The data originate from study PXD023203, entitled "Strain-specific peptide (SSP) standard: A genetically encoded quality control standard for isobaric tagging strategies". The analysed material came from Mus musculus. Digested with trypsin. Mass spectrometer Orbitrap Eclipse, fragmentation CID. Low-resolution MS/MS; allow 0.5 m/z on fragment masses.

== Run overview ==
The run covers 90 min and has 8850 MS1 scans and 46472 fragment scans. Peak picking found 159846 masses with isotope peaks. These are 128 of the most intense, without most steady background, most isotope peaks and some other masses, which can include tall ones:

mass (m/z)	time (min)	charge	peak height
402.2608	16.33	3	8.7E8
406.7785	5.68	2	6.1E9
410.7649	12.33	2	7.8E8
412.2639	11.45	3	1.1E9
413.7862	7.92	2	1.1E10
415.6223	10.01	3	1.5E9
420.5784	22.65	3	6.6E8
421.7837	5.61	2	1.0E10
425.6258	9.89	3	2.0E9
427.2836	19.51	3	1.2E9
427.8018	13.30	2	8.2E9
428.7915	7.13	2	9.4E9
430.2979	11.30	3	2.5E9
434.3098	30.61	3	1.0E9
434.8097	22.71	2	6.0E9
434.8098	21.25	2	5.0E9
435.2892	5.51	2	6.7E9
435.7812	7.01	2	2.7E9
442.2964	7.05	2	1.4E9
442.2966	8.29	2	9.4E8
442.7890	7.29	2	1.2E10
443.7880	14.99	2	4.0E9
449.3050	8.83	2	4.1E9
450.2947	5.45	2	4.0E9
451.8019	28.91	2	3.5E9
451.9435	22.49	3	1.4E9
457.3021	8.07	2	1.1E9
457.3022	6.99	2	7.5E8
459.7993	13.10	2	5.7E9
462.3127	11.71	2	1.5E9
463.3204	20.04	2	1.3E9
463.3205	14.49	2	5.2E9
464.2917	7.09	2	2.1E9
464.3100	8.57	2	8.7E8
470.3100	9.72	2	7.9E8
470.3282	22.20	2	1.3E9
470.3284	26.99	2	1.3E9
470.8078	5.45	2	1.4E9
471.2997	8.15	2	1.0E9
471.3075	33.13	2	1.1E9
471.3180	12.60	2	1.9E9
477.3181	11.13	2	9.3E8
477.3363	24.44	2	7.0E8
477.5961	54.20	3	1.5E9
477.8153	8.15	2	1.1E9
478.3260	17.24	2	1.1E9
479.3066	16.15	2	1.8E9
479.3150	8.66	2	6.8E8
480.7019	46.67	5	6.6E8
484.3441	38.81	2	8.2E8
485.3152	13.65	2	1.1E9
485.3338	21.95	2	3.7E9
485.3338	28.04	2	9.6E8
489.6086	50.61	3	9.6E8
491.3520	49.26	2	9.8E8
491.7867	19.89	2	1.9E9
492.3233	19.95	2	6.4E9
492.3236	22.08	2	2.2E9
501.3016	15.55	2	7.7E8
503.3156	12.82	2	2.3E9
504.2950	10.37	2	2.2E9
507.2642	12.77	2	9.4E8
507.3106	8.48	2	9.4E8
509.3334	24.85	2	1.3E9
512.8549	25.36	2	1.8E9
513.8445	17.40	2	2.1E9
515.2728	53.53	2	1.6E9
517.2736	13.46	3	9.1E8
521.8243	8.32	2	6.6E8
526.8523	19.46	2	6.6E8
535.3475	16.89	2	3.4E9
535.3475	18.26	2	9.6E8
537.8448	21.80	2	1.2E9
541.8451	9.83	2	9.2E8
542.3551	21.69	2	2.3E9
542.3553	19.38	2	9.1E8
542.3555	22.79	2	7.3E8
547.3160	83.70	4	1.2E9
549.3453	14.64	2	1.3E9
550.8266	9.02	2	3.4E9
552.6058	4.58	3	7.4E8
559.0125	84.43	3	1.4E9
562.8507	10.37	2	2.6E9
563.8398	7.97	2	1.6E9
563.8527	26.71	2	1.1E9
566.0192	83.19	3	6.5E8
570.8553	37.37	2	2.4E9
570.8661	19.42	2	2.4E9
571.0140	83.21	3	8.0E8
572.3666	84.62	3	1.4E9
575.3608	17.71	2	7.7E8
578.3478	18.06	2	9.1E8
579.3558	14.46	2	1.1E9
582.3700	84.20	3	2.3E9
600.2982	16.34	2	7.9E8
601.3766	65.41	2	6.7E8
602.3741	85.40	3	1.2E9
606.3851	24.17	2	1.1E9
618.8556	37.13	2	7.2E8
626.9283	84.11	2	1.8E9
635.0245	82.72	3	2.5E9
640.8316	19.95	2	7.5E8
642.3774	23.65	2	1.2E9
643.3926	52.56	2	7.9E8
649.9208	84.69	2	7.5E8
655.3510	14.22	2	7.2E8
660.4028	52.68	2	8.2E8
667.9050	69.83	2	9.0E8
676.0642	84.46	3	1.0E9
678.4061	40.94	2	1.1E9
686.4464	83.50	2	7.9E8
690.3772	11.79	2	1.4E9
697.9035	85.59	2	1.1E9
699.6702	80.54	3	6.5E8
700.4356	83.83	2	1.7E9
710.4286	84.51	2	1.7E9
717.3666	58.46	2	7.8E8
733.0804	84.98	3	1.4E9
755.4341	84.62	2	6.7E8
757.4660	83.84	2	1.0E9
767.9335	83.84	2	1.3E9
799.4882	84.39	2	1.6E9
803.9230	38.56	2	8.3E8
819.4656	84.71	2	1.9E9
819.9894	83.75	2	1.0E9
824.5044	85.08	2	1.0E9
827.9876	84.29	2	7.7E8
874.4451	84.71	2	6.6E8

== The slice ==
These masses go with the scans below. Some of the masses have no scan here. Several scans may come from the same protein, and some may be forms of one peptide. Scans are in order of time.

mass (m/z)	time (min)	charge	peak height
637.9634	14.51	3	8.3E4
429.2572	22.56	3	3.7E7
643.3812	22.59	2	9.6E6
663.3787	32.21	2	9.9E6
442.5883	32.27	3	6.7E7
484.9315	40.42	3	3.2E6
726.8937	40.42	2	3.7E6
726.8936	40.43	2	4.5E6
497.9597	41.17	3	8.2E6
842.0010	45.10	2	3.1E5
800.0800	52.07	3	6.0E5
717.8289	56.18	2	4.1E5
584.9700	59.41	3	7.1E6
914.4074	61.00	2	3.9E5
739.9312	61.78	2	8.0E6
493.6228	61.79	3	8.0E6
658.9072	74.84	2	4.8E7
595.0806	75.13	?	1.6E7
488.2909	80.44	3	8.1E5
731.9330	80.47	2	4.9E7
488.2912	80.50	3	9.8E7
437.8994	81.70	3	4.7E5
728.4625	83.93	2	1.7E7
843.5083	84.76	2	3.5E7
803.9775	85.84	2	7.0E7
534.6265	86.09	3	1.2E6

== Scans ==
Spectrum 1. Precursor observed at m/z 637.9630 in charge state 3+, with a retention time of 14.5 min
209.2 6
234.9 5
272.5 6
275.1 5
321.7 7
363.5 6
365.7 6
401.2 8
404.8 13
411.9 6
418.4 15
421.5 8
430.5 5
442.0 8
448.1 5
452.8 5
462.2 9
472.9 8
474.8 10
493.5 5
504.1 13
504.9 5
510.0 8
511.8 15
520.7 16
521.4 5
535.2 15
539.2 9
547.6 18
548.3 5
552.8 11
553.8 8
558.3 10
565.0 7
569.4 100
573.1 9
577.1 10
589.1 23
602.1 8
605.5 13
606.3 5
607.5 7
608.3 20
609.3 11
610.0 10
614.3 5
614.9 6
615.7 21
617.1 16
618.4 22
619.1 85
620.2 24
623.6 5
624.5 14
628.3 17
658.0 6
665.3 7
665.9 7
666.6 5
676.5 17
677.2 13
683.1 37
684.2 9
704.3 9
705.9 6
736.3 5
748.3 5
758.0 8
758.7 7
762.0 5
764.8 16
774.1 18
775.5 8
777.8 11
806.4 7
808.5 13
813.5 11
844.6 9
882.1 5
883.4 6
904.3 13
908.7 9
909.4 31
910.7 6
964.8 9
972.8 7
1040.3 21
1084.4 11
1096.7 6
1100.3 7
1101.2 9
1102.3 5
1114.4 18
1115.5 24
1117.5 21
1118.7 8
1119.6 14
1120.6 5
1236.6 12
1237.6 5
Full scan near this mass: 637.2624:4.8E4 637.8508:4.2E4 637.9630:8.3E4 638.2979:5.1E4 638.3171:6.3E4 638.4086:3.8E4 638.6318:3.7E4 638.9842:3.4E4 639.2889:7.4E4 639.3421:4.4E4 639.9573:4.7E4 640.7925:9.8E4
ID: [TMTpro]-SSEAEEAEVEEDQR
Est. probability: 0.90
Labelled peaks:
- y3, 418.4
- y7++, 452.8
- y4, 547.6
- y9++, 552.8
- b8++, 569.4
- b3 or y10-H2O++, 608.3
- b9-H2O++, 610.0
- b9++, 619.1
- y5, 676.5
- b10++, 683.1
- y6, 775.5
- b5, 808.5
- b9, 1236.6
- b9 M+1, 1237.6

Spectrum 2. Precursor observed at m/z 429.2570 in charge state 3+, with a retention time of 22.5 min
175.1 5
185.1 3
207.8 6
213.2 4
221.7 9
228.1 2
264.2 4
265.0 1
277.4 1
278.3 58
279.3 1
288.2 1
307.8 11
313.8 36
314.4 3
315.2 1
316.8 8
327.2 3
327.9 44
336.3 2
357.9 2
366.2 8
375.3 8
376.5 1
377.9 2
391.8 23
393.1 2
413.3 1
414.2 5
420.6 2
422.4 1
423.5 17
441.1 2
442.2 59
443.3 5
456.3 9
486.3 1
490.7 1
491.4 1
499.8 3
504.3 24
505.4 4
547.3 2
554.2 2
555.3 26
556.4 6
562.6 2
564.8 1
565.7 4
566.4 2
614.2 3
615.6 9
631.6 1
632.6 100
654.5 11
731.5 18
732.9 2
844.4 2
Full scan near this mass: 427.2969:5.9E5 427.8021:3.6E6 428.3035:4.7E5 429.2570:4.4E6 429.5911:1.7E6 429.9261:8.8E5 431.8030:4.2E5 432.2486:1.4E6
ID: [TMTpro]-HLVQESLR
Est. probability: 0.99
Labelled peaks:
- y1, 175.1
- b1++, 221.7
- b2++, 278.3
- y5-H2O++, 307.8
- y5++, 316.8
- b3++, 327.9
- y6++, 366.2
- y3, 375.3
- y3 M+1, 376.5
- b4++, 391.8
- prec-H2O+++, 423.5
- b1, 442.2
- b1 M+1, 443.3
- b5++, 456.3
- b6++, 499.8
- y4, 504.3
- y4 M+1, 505.4
- b2, 555.3
- y5, 632.6
- b3, 654.5
- y6, 731.5

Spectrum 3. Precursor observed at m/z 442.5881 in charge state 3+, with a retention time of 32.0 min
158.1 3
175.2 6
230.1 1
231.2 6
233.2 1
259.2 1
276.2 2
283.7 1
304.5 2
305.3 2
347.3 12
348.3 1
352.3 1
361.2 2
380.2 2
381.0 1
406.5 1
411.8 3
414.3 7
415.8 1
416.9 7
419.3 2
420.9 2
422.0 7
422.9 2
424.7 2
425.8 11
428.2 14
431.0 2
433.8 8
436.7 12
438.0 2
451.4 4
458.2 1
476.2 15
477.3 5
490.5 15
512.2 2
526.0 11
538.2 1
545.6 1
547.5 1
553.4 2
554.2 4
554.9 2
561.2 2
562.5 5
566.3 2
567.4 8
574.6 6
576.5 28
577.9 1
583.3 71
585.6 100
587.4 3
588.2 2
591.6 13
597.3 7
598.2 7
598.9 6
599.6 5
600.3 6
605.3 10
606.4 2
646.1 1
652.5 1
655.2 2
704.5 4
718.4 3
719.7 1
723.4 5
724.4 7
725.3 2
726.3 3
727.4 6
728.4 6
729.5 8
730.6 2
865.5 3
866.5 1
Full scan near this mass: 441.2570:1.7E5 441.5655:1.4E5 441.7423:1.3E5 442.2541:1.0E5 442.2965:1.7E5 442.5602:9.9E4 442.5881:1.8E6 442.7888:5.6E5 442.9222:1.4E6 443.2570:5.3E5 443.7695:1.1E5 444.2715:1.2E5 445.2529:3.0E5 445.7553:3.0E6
ID: [TMTpro]-RFLEEATR
Est. probability: 0.99
Labelled peaks:
- y1-NH3, 158.1
- y1, 175.2
- y3, 347.3
- b4++, 425.8
- prec-H2O+++, 436.7
- y4, 476.2
- y4 M+1, 477.3
- b5++, 490.5
- b6++, 526.0
- b7++, 576.5
- b2-NH3, 591.6
- y5, 605.3
- y5 M+1, 606.4
- b3-NH3, 704.5
- y6, 718.4
- y7, 865.5
- y7 M+1, 866.5

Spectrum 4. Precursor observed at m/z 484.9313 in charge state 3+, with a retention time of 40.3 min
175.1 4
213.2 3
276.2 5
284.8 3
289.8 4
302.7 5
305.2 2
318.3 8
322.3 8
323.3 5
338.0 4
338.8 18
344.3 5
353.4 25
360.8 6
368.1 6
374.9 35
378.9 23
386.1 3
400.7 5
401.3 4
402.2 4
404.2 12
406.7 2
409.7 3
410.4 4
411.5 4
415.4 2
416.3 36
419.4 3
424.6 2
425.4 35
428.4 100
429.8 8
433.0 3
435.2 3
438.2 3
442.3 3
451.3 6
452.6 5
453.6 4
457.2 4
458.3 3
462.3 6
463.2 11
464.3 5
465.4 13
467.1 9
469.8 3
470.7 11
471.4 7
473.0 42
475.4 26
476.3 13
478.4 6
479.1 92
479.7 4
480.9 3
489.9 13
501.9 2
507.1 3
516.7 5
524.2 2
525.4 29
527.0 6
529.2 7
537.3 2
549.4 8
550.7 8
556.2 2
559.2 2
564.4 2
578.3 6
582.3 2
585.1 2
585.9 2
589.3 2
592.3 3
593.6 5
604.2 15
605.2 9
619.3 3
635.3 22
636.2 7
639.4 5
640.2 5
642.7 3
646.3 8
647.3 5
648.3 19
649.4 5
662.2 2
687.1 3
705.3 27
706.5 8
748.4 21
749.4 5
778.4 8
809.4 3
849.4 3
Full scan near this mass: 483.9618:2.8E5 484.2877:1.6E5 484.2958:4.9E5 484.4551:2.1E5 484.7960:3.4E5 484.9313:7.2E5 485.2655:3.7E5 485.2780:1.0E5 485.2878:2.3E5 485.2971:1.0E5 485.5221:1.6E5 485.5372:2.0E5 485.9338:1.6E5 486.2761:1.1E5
ID: [TMTpro]-C[Carbamidomethyl]LGLTEAQTR
Est. probability: 0.99
Labelled peaks:
- y1, 175.1
- y2, 276.2
- y6++, 353.4
- b4++, 374.9
- y3, 404.2
- b5-H2O++, 416.3
- b5++, 425.4
- prec-H2O+++, 479.1
- b6++, 489.9
- b7++, 525.4
- b2, 578.3
- y5, 604.2
- b3, 635.3
- b3 M+1, 636.2
- y6, 705.3
- b4, 748.4
- b4 M+1, 749.4
- b5, 849.4

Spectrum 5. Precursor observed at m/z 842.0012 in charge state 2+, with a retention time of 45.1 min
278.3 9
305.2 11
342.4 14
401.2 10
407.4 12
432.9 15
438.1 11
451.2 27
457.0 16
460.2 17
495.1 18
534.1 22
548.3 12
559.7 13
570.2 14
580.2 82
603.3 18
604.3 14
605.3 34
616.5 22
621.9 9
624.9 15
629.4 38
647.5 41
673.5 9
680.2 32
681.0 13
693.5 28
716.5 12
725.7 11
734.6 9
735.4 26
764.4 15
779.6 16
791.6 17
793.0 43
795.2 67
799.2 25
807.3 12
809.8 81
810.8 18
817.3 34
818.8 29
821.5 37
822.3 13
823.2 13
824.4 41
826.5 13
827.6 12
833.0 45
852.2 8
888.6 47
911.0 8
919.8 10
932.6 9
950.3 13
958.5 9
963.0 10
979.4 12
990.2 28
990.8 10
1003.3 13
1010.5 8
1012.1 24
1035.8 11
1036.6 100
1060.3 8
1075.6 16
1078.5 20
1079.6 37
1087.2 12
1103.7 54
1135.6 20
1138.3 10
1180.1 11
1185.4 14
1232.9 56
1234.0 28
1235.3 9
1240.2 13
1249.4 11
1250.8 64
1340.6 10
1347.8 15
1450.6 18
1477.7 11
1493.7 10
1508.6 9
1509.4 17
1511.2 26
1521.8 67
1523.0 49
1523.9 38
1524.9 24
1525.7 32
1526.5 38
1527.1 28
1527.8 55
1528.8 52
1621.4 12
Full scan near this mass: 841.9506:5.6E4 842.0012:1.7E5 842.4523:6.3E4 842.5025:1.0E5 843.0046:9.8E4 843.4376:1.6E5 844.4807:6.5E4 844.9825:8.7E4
ID: [TMTpro]-QTISQGAIEK[TMTpro]
Est. probability: 0.99
Labelled peaks:
- y1, 451.2
- y2, 580.2
- b3-H2O, 629.4
- b3, 647.5
- y3, 693.5
- b4-H2O, 716.5
- b4, 734.6
- y4, 764.4
- y5, 821.5
- y5 M+1, 822.3
- prec-H2O++, 833.0
- y6-NH3, 932.6
- y7, 1036.6
- b8, 1103.7
- y9, 1250.8

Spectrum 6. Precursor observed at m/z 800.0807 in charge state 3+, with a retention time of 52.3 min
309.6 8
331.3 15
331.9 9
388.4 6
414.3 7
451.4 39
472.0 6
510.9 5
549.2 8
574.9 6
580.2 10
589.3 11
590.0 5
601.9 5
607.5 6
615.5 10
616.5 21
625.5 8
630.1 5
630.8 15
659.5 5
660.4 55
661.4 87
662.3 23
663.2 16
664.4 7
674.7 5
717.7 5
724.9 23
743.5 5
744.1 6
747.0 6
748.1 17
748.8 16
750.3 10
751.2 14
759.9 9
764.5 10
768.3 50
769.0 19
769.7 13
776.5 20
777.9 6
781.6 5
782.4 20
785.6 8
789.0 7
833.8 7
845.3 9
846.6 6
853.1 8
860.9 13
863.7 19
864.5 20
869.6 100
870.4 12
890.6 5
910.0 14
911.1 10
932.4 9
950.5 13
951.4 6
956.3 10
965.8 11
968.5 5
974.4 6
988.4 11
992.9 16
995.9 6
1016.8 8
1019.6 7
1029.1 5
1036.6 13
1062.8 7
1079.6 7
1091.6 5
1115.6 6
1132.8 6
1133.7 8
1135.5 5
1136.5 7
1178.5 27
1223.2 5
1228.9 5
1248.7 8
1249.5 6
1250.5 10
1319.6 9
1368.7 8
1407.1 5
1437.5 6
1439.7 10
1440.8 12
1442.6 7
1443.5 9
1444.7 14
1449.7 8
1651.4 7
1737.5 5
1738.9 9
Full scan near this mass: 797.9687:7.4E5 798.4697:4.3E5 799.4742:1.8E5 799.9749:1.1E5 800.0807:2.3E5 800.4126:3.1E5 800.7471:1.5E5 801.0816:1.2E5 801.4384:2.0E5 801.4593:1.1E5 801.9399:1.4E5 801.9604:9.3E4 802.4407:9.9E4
ID: [TMTpro]-DEVQNEGTAAESDSPLK[TMTpro]
Est. probability: 0.99
Labelled peaks:
- y3++, 331.3
- y1, 451.4
- b2, 549.2
- b8++, 589.3
- b10++, 660.4
- y3, 661.4
- y3 M+1, 662.3
- b11++, 724.9
- b12++, 768.3
- b4, 776.5
- y5, 863.7
- b14++, 869.6
- b5, 890.6
- y6, 950.5
- y6 M+1, 951.4
- b16-H2O++, 965.8
- b16++, 974.4
- b6, 1019.6
- y7, 1079.6
- y8-NH3, 1133.7
- b9, 1248.7
- b10, 1319.6

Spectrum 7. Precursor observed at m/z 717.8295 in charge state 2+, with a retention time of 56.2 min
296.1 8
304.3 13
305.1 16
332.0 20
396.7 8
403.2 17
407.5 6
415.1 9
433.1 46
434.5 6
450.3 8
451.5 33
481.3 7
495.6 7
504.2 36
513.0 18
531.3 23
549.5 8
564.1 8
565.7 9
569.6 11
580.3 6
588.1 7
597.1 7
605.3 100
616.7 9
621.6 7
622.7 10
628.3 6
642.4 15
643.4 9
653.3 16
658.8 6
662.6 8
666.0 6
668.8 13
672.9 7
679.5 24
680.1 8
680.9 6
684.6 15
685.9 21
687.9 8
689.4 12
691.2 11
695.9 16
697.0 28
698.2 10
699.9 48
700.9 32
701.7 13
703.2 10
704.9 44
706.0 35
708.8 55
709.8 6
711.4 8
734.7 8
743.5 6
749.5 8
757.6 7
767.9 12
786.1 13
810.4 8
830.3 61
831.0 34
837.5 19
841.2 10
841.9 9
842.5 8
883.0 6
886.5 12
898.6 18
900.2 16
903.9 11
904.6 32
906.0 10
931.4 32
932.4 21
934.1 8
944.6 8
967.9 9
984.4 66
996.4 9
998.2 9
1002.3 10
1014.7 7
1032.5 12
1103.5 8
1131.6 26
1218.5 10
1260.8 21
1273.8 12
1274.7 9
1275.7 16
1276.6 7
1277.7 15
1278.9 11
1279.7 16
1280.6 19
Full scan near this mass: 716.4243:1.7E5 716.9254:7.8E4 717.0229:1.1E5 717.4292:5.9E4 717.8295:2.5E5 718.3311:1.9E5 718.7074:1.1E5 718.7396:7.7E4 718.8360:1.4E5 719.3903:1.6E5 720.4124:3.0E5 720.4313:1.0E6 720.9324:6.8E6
ID: [Acetyl]-SSDAQWLTAEER
Est. probability: 0.99
Labelled peaks:
- y2, 304.3
- b3, 332.0
- b4, 403.2
- y3, 433.1
- y4, 504.2
- b5, 531.3
- y5, 605.3
- prec-H2O++, 708.8
- b7, 830.3
- y7, 904.6
- b8, 931.4
- b8 M+1, 932.4
- b9-H2O, 984.4
- b9, 1002.3
- y8-H2O, 1014.7
- y8, 1032.5
- y9, 1103.5
- b10, 1131.6
- y10, 1218.5

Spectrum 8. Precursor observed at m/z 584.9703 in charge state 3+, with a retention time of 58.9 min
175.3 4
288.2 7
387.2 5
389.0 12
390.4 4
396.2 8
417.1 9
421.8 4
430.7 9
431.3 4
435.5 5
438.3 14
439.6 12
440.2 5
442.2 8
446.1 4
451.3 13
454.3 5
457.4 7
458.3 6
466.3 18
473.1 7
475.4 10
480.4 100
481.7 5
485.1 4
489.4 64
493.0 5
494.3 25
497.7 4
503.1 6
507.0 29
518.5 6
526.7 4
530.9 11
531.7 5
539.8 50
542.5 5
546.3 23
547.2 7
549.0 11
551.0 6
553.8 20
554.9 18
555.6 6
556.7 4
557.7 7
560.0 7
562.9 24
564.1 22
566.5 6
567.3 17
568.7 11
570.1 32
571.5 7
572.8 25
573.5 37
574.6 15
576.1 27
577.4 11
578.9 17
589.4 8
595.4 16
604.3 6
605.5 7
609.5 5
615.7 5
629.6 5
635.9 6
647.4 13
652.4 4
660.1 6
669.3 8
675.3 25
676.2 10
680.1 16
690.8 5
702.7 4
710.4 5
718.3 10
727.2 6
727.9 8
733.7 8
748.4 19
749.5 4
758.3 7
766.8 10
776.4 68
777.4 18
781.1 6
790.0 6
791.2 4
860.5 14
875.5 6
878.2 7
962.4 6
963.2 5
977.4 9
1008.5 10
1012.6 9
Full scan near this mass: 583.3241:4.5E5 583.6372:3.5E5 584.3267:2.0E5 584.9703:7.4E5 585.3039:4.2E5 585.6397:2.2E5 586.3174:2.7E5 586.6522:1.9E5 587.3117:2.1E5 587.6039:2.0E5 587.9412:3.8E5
ID: [TMTpro]-GLNSDSVTEET[Formyl]LR
Est. probability: 0.80
Not ruled out: [TMTpro]-GLNSDSVT[Formyl]EETLR - 0.10
The doubt is over which residue is modified.
Labelled peaks (best match):
- y1, 175.3
- y2, 288.2
- y6++, 389.0
- y3, 417.1
- y7++, 438.3
- b2, 475.4
- b7-H2O++, 480.4
- y8++, 481.7
- b7++, 489.4
- y4, 546.3
- y4 M+1, 547.2
- b3, 589.4
- b9-H2O++, 595.4
- y5, 675.3
- y5 M+1, 676.2
- b11++, 733.7
- y6, 776.4
- y6 M+1, 777.4
- y7, 875.5
- y8, 962.4
- b7, 977.4

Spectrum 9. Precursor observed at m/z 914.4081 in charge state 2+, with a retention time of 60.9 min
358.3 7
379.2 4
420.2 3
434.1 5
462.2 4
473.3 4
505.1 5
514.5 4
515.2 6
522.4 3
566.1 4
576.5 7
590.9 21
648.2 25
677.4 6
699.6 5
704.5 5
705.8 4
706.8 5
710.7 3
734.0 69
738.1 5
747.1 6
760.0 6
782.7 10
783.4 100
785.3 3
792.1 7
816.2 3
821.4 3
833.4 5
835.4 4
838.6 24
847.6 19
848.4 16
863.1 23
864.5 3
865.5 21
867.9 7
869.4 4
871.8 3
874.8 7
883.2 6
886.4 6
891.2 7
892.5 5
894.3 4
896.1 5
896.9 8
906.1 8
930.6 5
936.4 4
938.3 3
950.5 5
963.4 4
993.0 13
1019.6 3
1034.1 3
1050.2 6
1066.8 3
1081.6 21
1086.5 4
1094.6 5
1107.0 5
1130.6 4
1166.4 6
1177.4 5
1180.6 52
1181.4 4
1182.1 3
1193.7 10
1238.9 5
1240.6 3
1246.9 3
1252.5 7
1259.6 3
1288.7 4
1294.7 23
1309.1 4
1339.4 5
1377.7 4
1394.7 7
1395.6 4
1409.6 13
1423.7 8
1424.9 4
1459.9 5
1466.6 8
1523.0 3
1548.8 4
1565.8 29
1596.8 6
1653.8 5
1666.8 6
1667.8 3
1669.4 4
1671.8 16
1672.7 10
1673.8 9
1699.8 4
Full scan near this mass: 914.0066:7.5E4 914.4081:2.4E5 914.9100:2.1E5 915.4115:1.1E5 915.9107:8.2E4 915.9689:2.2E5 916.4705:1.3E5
ID: [TMTpro]-EAAQMDMVNDGVED
Est. probability: 0.99
Labelled peaks:
- b3, 576.5
- y6, 648.2
- b4, 704.5
- b5, 835.4
- b6, 950.5
- b7, 1081.6
- b8, 1180.6
- y11, 1252.5
- b9, 1294.7
- y13, 1394.7
- y13 M+1, 1395.6
- b10, 1409.6
- b11, 1466.6
- b12-NH3, 1548.8
- b12, 1565.8

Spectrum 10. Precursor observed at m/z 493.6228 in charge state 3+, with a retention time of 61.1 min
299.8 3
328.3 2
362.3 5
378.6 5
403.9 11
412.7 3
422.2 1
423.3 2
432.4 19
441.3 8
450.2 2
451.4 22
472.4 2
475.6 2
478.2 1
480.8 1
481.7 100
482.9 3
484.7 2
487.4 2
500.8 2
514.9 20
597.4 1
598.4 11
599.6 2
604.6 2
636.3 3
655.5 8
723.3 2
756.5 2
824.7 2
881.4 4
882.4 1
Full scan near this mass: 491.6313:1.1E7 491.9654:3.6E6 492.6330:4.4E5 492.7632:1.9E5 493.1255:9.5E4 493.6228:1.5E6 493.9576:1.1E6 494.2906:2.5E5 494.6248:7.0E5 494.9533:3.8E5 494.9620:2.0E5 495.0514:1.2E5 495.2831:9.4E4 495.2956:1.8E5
ID: [TMTpro]-AM[Oxidation]LSTGFK[TMTpro]
Est. probability: 0.99
Labelled peaks:
- y2++, 299.8
- y3++, 328.3
- b4++, 362.3
- b5-H2O++, 403.9
- b5++, 412.7
- b6-H2O++, 432.4
- b6++, 441.3
- y1, 451.4
- b7++, 514.9
- y2, 598.4
- y2 M+1, 599.6
- b3, 636.3
- y3, 655.5
- b4, 723.3
- y4, 756.5
- b6, 881.4
- b6 M+1, 882.4

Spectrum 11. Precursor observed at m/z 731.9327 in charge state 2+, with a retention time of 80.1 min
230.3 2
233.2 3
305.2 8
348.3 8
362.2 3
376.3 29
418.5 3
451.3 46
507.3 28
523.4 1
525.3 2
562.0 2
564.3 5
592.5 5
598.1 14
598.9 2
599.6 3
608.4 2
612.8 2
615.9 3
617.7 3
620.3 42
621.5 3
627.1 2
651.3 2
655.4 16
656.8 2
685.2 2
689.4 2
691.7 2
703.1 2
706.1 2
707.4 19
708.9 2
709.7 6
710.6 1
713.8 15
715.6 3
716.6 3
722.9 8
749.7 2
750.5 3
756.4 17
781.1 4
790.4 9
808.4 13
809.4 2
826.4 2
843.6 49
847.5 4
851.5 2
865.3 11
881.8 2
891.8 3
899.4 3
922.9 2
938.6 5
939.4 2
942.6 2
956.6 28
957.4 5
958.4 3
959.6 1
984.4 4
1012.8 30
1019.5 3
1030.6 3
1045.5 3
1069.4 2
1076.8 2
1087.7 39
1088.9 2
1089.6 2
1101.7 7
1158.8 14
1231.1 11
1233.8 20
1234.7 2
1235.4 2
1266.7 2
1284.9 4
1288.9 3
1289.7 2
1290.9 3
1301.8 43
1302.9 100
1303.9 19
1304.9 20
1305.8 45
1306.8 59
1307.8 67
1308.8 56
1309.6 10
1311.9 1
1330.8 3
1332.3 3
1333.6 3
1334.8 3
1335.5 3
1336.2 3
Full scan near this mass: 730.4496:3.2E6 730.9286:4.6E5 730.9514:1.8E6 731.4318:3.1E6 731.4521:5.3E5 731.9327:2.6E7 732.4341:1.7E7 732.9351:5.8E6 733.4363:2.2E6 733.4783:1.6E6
Against scan 10, this peptide measures about 16.00 Da lighter. The peaks in common include scan 10's y1, y3 and y4. Moved by the same mass: scan 10's b3 to 620.3, b4 to 707.4, b6 to 865.3.
ID: [TMTpro]-AMLSTGFK[TMTpro]
Est. probability: 0.99
Labelled peaks:
- a1, 348.3
- b1, 376.3
- y1, 451.3
- b2, 507.3
- b3, 620.3
- b3 M+1, 621.5
- y3, 655.4
- b4-H2O, 689.4
- b4, 707.4
- prec-H2O++, 722.9
- y4, 756.4
- b5-H2O, 790.4
- b5, 808.4
- b5 M+1, 809.4
- y5, 843.6
- b6-H2O, 847.5
- b6, 865.3
- y6-H2O, 938.6
- y6, 956.6
- y6 M+1, 957.4
- y7, 1087.7
- y7 M+1, 1088.9

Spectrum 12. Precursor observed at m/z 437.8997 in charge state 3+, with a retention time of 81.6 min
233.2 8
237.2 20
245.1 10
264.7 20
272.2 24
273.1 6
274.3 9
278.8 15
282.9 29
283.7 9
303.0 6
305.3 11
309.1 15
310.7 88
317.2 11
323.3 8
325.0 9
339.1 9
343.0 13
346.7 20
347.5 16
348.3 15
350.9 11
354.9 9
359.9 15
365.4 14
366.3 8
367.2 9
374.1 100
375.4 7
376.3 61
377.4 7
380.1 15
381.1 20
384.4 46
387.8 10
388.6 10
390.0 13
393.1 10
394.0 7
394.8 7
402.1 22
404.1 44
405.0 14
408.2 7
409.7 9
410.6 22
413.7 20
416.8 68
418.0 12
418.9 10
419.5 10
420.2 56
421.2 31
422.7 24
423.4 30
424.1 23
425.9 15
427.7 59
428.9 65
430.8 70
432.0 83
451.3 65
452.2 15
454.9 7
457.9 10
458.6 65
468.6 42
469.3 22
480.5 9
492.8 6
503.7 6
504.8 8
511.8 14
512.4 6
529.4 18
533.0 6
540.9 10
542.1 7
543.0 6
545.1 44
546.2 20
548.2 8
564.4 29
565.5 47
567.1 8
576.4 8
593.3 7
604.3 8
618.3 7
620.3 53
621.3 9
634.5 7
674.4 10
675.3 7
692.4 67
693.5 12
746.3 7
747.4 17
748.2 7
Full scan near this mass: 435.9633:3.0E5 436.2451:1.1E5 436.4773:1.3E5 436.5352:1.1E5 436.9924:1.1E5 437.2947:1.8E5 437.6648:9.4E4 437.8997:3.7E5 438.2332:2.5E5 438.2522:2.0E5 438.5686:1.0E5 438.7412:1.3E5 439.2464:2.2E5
ID: [TMTpro]-APM[Oxidation]FSWPR
Est. probability: 0.99
Labelled peaks:
- y2, 272.2
- y5++, 346.7
- b1, 376.3
- b1 M+1, 377.4
- b4++, 384.4
- y6++, 420.2
- b5++, 427.7
- prec-H2O+++, 432.0
- y7++, 468.6
- b3, 620.3
- b3 M+1, 621.3
- y5, 692.4
- y5 M+1, 693.5

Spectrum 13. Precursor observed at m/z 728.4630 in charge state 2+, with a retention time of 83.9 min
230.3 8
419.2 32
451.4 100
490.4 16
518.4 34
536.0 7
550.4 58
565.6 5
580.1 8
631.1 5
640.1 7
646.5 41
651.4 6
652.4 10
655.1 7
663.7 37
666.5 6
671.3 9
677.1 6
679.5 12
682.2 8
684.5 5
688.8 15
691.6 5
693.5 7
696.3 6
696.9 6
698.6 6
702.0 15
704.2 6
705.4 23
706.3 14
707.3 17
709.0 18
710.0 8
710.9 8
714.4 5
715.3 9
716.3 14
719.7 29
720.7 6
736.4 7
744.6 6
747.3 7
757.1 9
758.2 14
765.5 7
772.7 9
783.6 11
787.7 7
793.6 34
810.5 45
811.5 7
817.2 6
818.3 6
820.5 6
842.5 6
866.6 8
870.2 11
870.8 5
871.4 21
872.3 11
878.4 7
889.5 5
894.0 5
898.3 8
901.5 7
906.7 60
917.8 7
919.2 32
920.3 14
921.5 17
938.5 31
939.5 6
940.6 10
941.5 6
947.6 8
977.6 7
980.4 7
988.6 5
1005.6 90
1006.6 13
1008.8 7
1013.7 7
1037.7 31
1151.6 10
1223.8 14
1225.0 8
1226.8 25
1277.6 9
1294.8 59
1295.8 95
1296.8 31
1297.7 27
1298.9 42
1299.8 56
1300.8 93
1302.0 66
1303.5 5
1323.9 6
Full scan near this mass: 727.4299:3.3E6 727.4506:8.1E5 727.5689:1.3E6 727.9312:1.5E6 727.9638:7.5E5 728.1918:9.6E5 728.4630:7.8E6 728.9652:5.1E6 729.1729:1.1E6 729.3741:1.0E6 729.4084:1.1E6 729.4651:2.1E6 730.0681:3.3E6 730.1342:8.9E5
ID: [TMTpro]-NVQFLVK[TMTpro]
Est. probability: 0.99
Labelled peaks:
- b1, 419.2
- y1, 451.4
- a2, 490.4
- b2, 518.4
- y2, 550.4
- b3, 646.5
- y3, 663.7
- prec-H2O++, 719.7
- a4, 765.5
- b4, 793.6
- y4, 810.5
- y4 M+1, 811.5
- b5-NH3, 889.5
- b5, 906.7
- y5, 938.5
- y5 M+1, 939.5
- b6-NH3, 988.6
- b6, 1005.6
- b6 M+1, 1006.6
- y6, 1037.7

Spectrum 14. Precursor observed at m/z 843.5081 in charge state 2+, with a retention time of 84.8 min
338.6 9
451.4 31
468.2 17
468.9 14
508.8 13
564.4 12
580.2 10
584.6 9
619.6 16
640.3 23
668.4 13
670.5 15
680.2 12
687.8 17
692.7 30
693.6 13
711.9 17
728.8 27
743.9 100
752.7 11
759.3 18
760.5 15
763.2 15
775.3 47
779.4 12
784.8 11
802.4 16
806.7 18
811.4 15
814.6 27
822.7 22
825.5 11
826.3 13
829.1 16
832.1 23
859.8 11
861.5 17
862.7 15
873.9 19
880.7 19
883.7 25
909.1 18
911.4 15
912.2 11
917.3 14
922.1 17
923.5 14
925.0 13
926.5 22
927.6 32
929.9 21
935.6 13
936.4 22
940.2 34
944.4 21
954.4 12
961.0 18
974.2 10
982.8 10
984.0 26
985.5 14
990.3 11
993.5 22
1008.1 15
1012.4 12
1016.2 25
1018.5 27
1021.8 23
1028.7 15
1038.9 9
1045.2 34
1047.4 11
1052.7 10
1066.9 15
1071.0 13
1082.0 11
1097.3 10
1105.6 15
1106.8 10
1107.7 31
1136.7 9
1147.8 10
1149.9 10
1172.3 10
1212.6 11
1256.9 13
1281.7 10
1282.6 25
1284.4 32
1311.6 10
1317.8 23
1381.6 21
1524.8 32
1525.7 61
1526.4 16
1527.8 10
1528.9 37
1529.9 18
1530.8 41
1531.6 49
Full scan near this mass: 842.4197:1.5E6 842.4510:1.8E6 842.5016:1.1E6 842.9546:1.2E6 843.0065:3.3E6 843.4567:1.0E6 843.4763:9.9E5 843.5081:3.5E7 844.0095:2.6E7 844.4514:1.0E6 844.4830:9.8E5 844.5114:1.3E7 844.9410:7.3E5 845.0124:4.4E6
ID: [TMTpro]-YLGIENLAGK[TMTpro]
Est. probability: 0.90
Labelled peaks:
- y1, 451.4
- b1, 468.2
- y4, 692.7
- y4 M+1, 693.6
- y5, 806.7
- b5, 880.7
- y6, 935.6
- y8, 1105.6
- y8 M+1, 1106.8
- b7, 1107.7

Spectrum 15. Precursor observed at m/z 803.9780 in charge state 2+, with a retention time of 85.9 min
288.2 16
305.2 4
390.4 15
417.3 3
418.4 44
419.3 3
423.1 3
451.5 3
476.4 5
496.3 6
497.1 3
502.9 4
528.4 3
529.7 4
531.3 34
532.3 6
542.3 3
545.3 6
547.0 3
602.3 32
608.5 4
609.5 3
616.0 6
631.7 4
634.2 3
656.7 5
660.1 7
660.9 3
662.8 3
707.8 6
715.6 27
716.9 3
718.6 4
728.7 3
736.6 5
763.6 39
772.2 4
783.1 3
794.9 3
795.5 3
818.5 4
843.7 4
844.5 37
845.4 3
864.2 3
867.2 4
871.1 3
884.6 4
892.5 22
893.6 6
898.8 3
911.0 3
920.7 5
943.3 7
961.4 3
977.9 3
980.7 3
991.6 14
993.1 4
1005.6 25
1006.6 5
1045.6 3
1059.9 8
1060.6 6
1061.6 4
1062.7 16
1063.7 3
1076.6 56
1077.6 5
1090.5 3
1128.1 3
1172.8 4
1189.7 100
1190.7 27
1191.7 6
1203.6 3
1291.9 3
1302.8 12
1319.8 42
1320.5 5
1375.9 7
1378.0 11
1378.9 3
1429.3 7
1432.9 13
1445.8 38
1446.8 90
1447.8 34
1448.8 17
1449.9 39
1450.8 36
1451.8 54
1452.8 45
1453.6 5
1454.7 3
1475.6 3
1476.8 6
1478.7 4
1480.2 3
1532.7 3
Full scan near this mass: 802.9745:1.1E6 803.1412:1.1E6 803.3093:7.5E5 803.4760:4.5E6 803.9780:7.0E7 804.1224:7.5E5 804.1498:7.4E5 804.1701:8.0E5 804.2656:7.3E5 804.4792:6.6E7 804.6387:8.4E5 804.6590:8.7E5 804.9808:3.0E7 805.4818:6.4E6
ID: [TMTpro]-LLALEFAQELR
Est. probability: 0.99
Labelled peaks:
- y2, 288.2
- a1, 390.4
- y3, 417.3
- b1, 418.4
- b1 M+1, 419.3
- y4-NH3, 528.4
- b2, 531.3
- b2 M+1, 532.3
- y4, 545.3
- b3, 602.3
- b4, 715.6
- y6, 763.6
- b5, 844.5
- b5 M+1, 845.4
- y7, 892.5
- y7 M+1, 893.6
- b6, 991.6
- y8, 1005.6
- y8 M+1, 1006.6
- b7, 1062.7
- b7 M+1, 1063.7
- y9, 1076.6
- y9 M+1, 1077.6
- b8-H2O, 1172.8
- y10, 1189.7
- b9-NH3, 1302.8
- b9, 1319.8
- b10, 1432.9

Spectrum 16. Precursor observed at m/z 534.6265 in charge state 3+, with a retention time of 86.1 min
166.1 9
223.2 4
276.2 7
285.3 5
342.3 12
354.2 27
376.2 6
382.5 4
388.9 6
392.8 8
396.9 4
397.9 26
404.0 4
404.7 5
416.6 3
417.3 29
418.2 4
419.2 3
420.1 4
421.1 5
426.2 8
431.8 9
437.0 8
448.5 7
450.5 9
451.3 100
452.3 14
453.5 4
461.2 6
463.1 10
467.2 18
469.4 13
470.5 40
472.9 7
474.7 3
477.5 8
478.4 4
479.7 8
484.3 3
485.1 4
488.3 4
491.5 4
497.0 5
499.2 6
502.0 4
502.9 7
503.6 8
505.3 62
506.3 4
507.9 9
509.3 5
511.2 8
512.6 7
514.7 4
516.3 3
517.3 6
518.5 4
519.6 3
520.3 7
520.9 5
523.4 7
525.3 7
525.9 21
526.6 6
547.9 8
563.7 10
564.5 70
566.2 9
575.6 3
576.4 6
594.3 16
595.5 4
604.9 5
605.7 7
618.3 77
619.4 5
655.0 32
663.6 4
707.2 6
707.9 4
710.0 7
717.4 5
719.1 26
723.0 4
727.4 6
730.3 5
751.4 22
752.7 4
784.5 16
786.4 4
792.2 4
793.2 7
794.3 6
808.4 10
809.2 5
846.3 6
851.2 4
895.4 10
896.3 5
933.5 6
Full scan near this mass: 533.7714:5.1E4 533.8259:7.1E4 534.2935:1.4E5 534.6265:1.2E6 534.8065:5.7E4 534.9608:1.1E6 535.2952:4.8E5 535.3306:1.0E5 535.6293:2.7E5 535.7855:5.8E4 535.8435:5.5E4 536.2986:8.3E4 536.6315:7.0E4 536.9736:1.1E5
ID: [TMTpro]-AFAISGPFNVQF
Est. probability: 0.90
Labelled peaks:
- y1, 166.1
- b4++, 354.2
- b5++, 397.9
- b6-H2O++, 417.3
- b6++, 426.2
- b2-H2O, 505.3
- b2-H2O M+1, 506.3
- b3, 594.3
- b3 M+1, 595.5
- b10++, 655.0
- b11++, 719.1
- y6, 751.4
- y7, 808.4
- y7 M+1, 809.2
- y8, 895.4
- y8 M+1, 896.3

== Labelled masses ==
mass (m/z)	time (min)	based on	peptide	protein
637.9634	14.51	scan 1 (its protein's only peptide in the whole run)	[TMTpro]-SSEAEEAEVEEDQR	Supt5h (rests on one peptide)
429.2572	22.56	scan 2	[TMTpro]-HLVQESLR	Uroc1
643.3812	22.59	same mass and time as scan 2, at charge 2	[TMTpro]-HLVQESLR	Uroc1
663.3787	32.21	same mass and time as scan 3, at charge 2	[TMTpro]-RFLEEATR	Cps1
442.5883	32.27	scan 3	[TMTpro]-RFLEEATR	Cps1
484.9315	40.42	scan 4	[TMTpro]-C[Carbamidomethyl]LGLTEAQTR	Cps1
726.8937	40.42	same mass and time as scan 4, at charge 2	[TMTpro]-C[Carbamidomethyl]LGLTEAQTR	Cps1
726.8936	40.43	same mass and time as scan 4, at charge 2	[TMTpro]-C[Carbamidomethyl]LGLTEAQTR	Cps1
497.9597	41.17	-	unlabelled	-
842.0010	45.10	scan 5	[TMTpro]-QTISQGAIEK[TMTpro]	Cps1
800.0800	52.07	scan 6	[TMTpro]-DEVQNEGTAAESDSPLK[TMTpro]	Ccar2
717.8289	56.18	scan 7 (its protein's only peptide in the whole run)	[Acetyl]-SSDAQWLTAEER	Pcbd2 (rests on one peptide)
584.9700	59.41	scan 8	[TMTpro]-GLNSDSVTEET[Formyl]LR (site uncertain)	Cps1
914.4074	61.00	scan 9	[TMTpro]-EAAQMDMVNDGVED	Gstp1
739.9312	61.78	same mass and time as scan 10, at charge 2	[TMTpro]-AM[Oxidation]LSTGFK[TMTpro]	Cps1 (or a close relative)
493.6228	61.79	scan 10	[TMTpro]-AM[Oxidation]LSTGFK[TMTpro]	Cps1 (or a close relative)
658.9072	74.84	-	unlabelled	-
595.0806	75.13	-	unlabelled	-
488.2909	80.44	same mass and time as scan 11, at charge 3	[TMTpro]-AMLSTGFK[TMTpro]	Cps1 (or a close relative)
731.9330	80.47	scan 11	[TMTpro]-AMLSTGFK[TMTpro]	Cps1 (or a close relative)
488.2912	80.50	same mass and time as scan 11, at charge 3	[TMTpro]-AMLSTGFK[TMTpro]	Cps1 (or a close relative)
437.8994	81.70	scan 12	[TMTpro]-APM[Oxidation]FSWPR	Cps1
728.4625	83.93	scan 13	[TMTpro]-NVQFLVK[TMTpro]	Cps1
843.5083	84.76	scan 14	[TMTpro]-YLGIENLAGK[TMTpro]	Uroc1
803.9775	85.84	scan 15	[TMTpro]-LLALEFAQELR	Uroc1
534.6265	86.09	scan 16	[TMTpro]-AFAISGPFNVQF	Cps1

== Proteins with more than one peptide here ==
- Scans 2, 14 and 15: 3 peptides of Urocanate hydratase (Uroc1, Q8VC12). These scans cover residues 59-69, 233-242 and 377-384 of its 676 residues.
- Scans 3, 4, 5, 8, 10, 11, 12, 13 and 16: 8 peptides of Carbamoyl-phosphate synthase [ammonia], mitochondrial (Cps1, Q8C196). These scans cover residues 893-905, 920-929, 1150-1157, 1213-1222, 1233-1247, 1310-1317 and 1349-1356 of its 1500 residues. 1 of the peptides could also come from a close relative.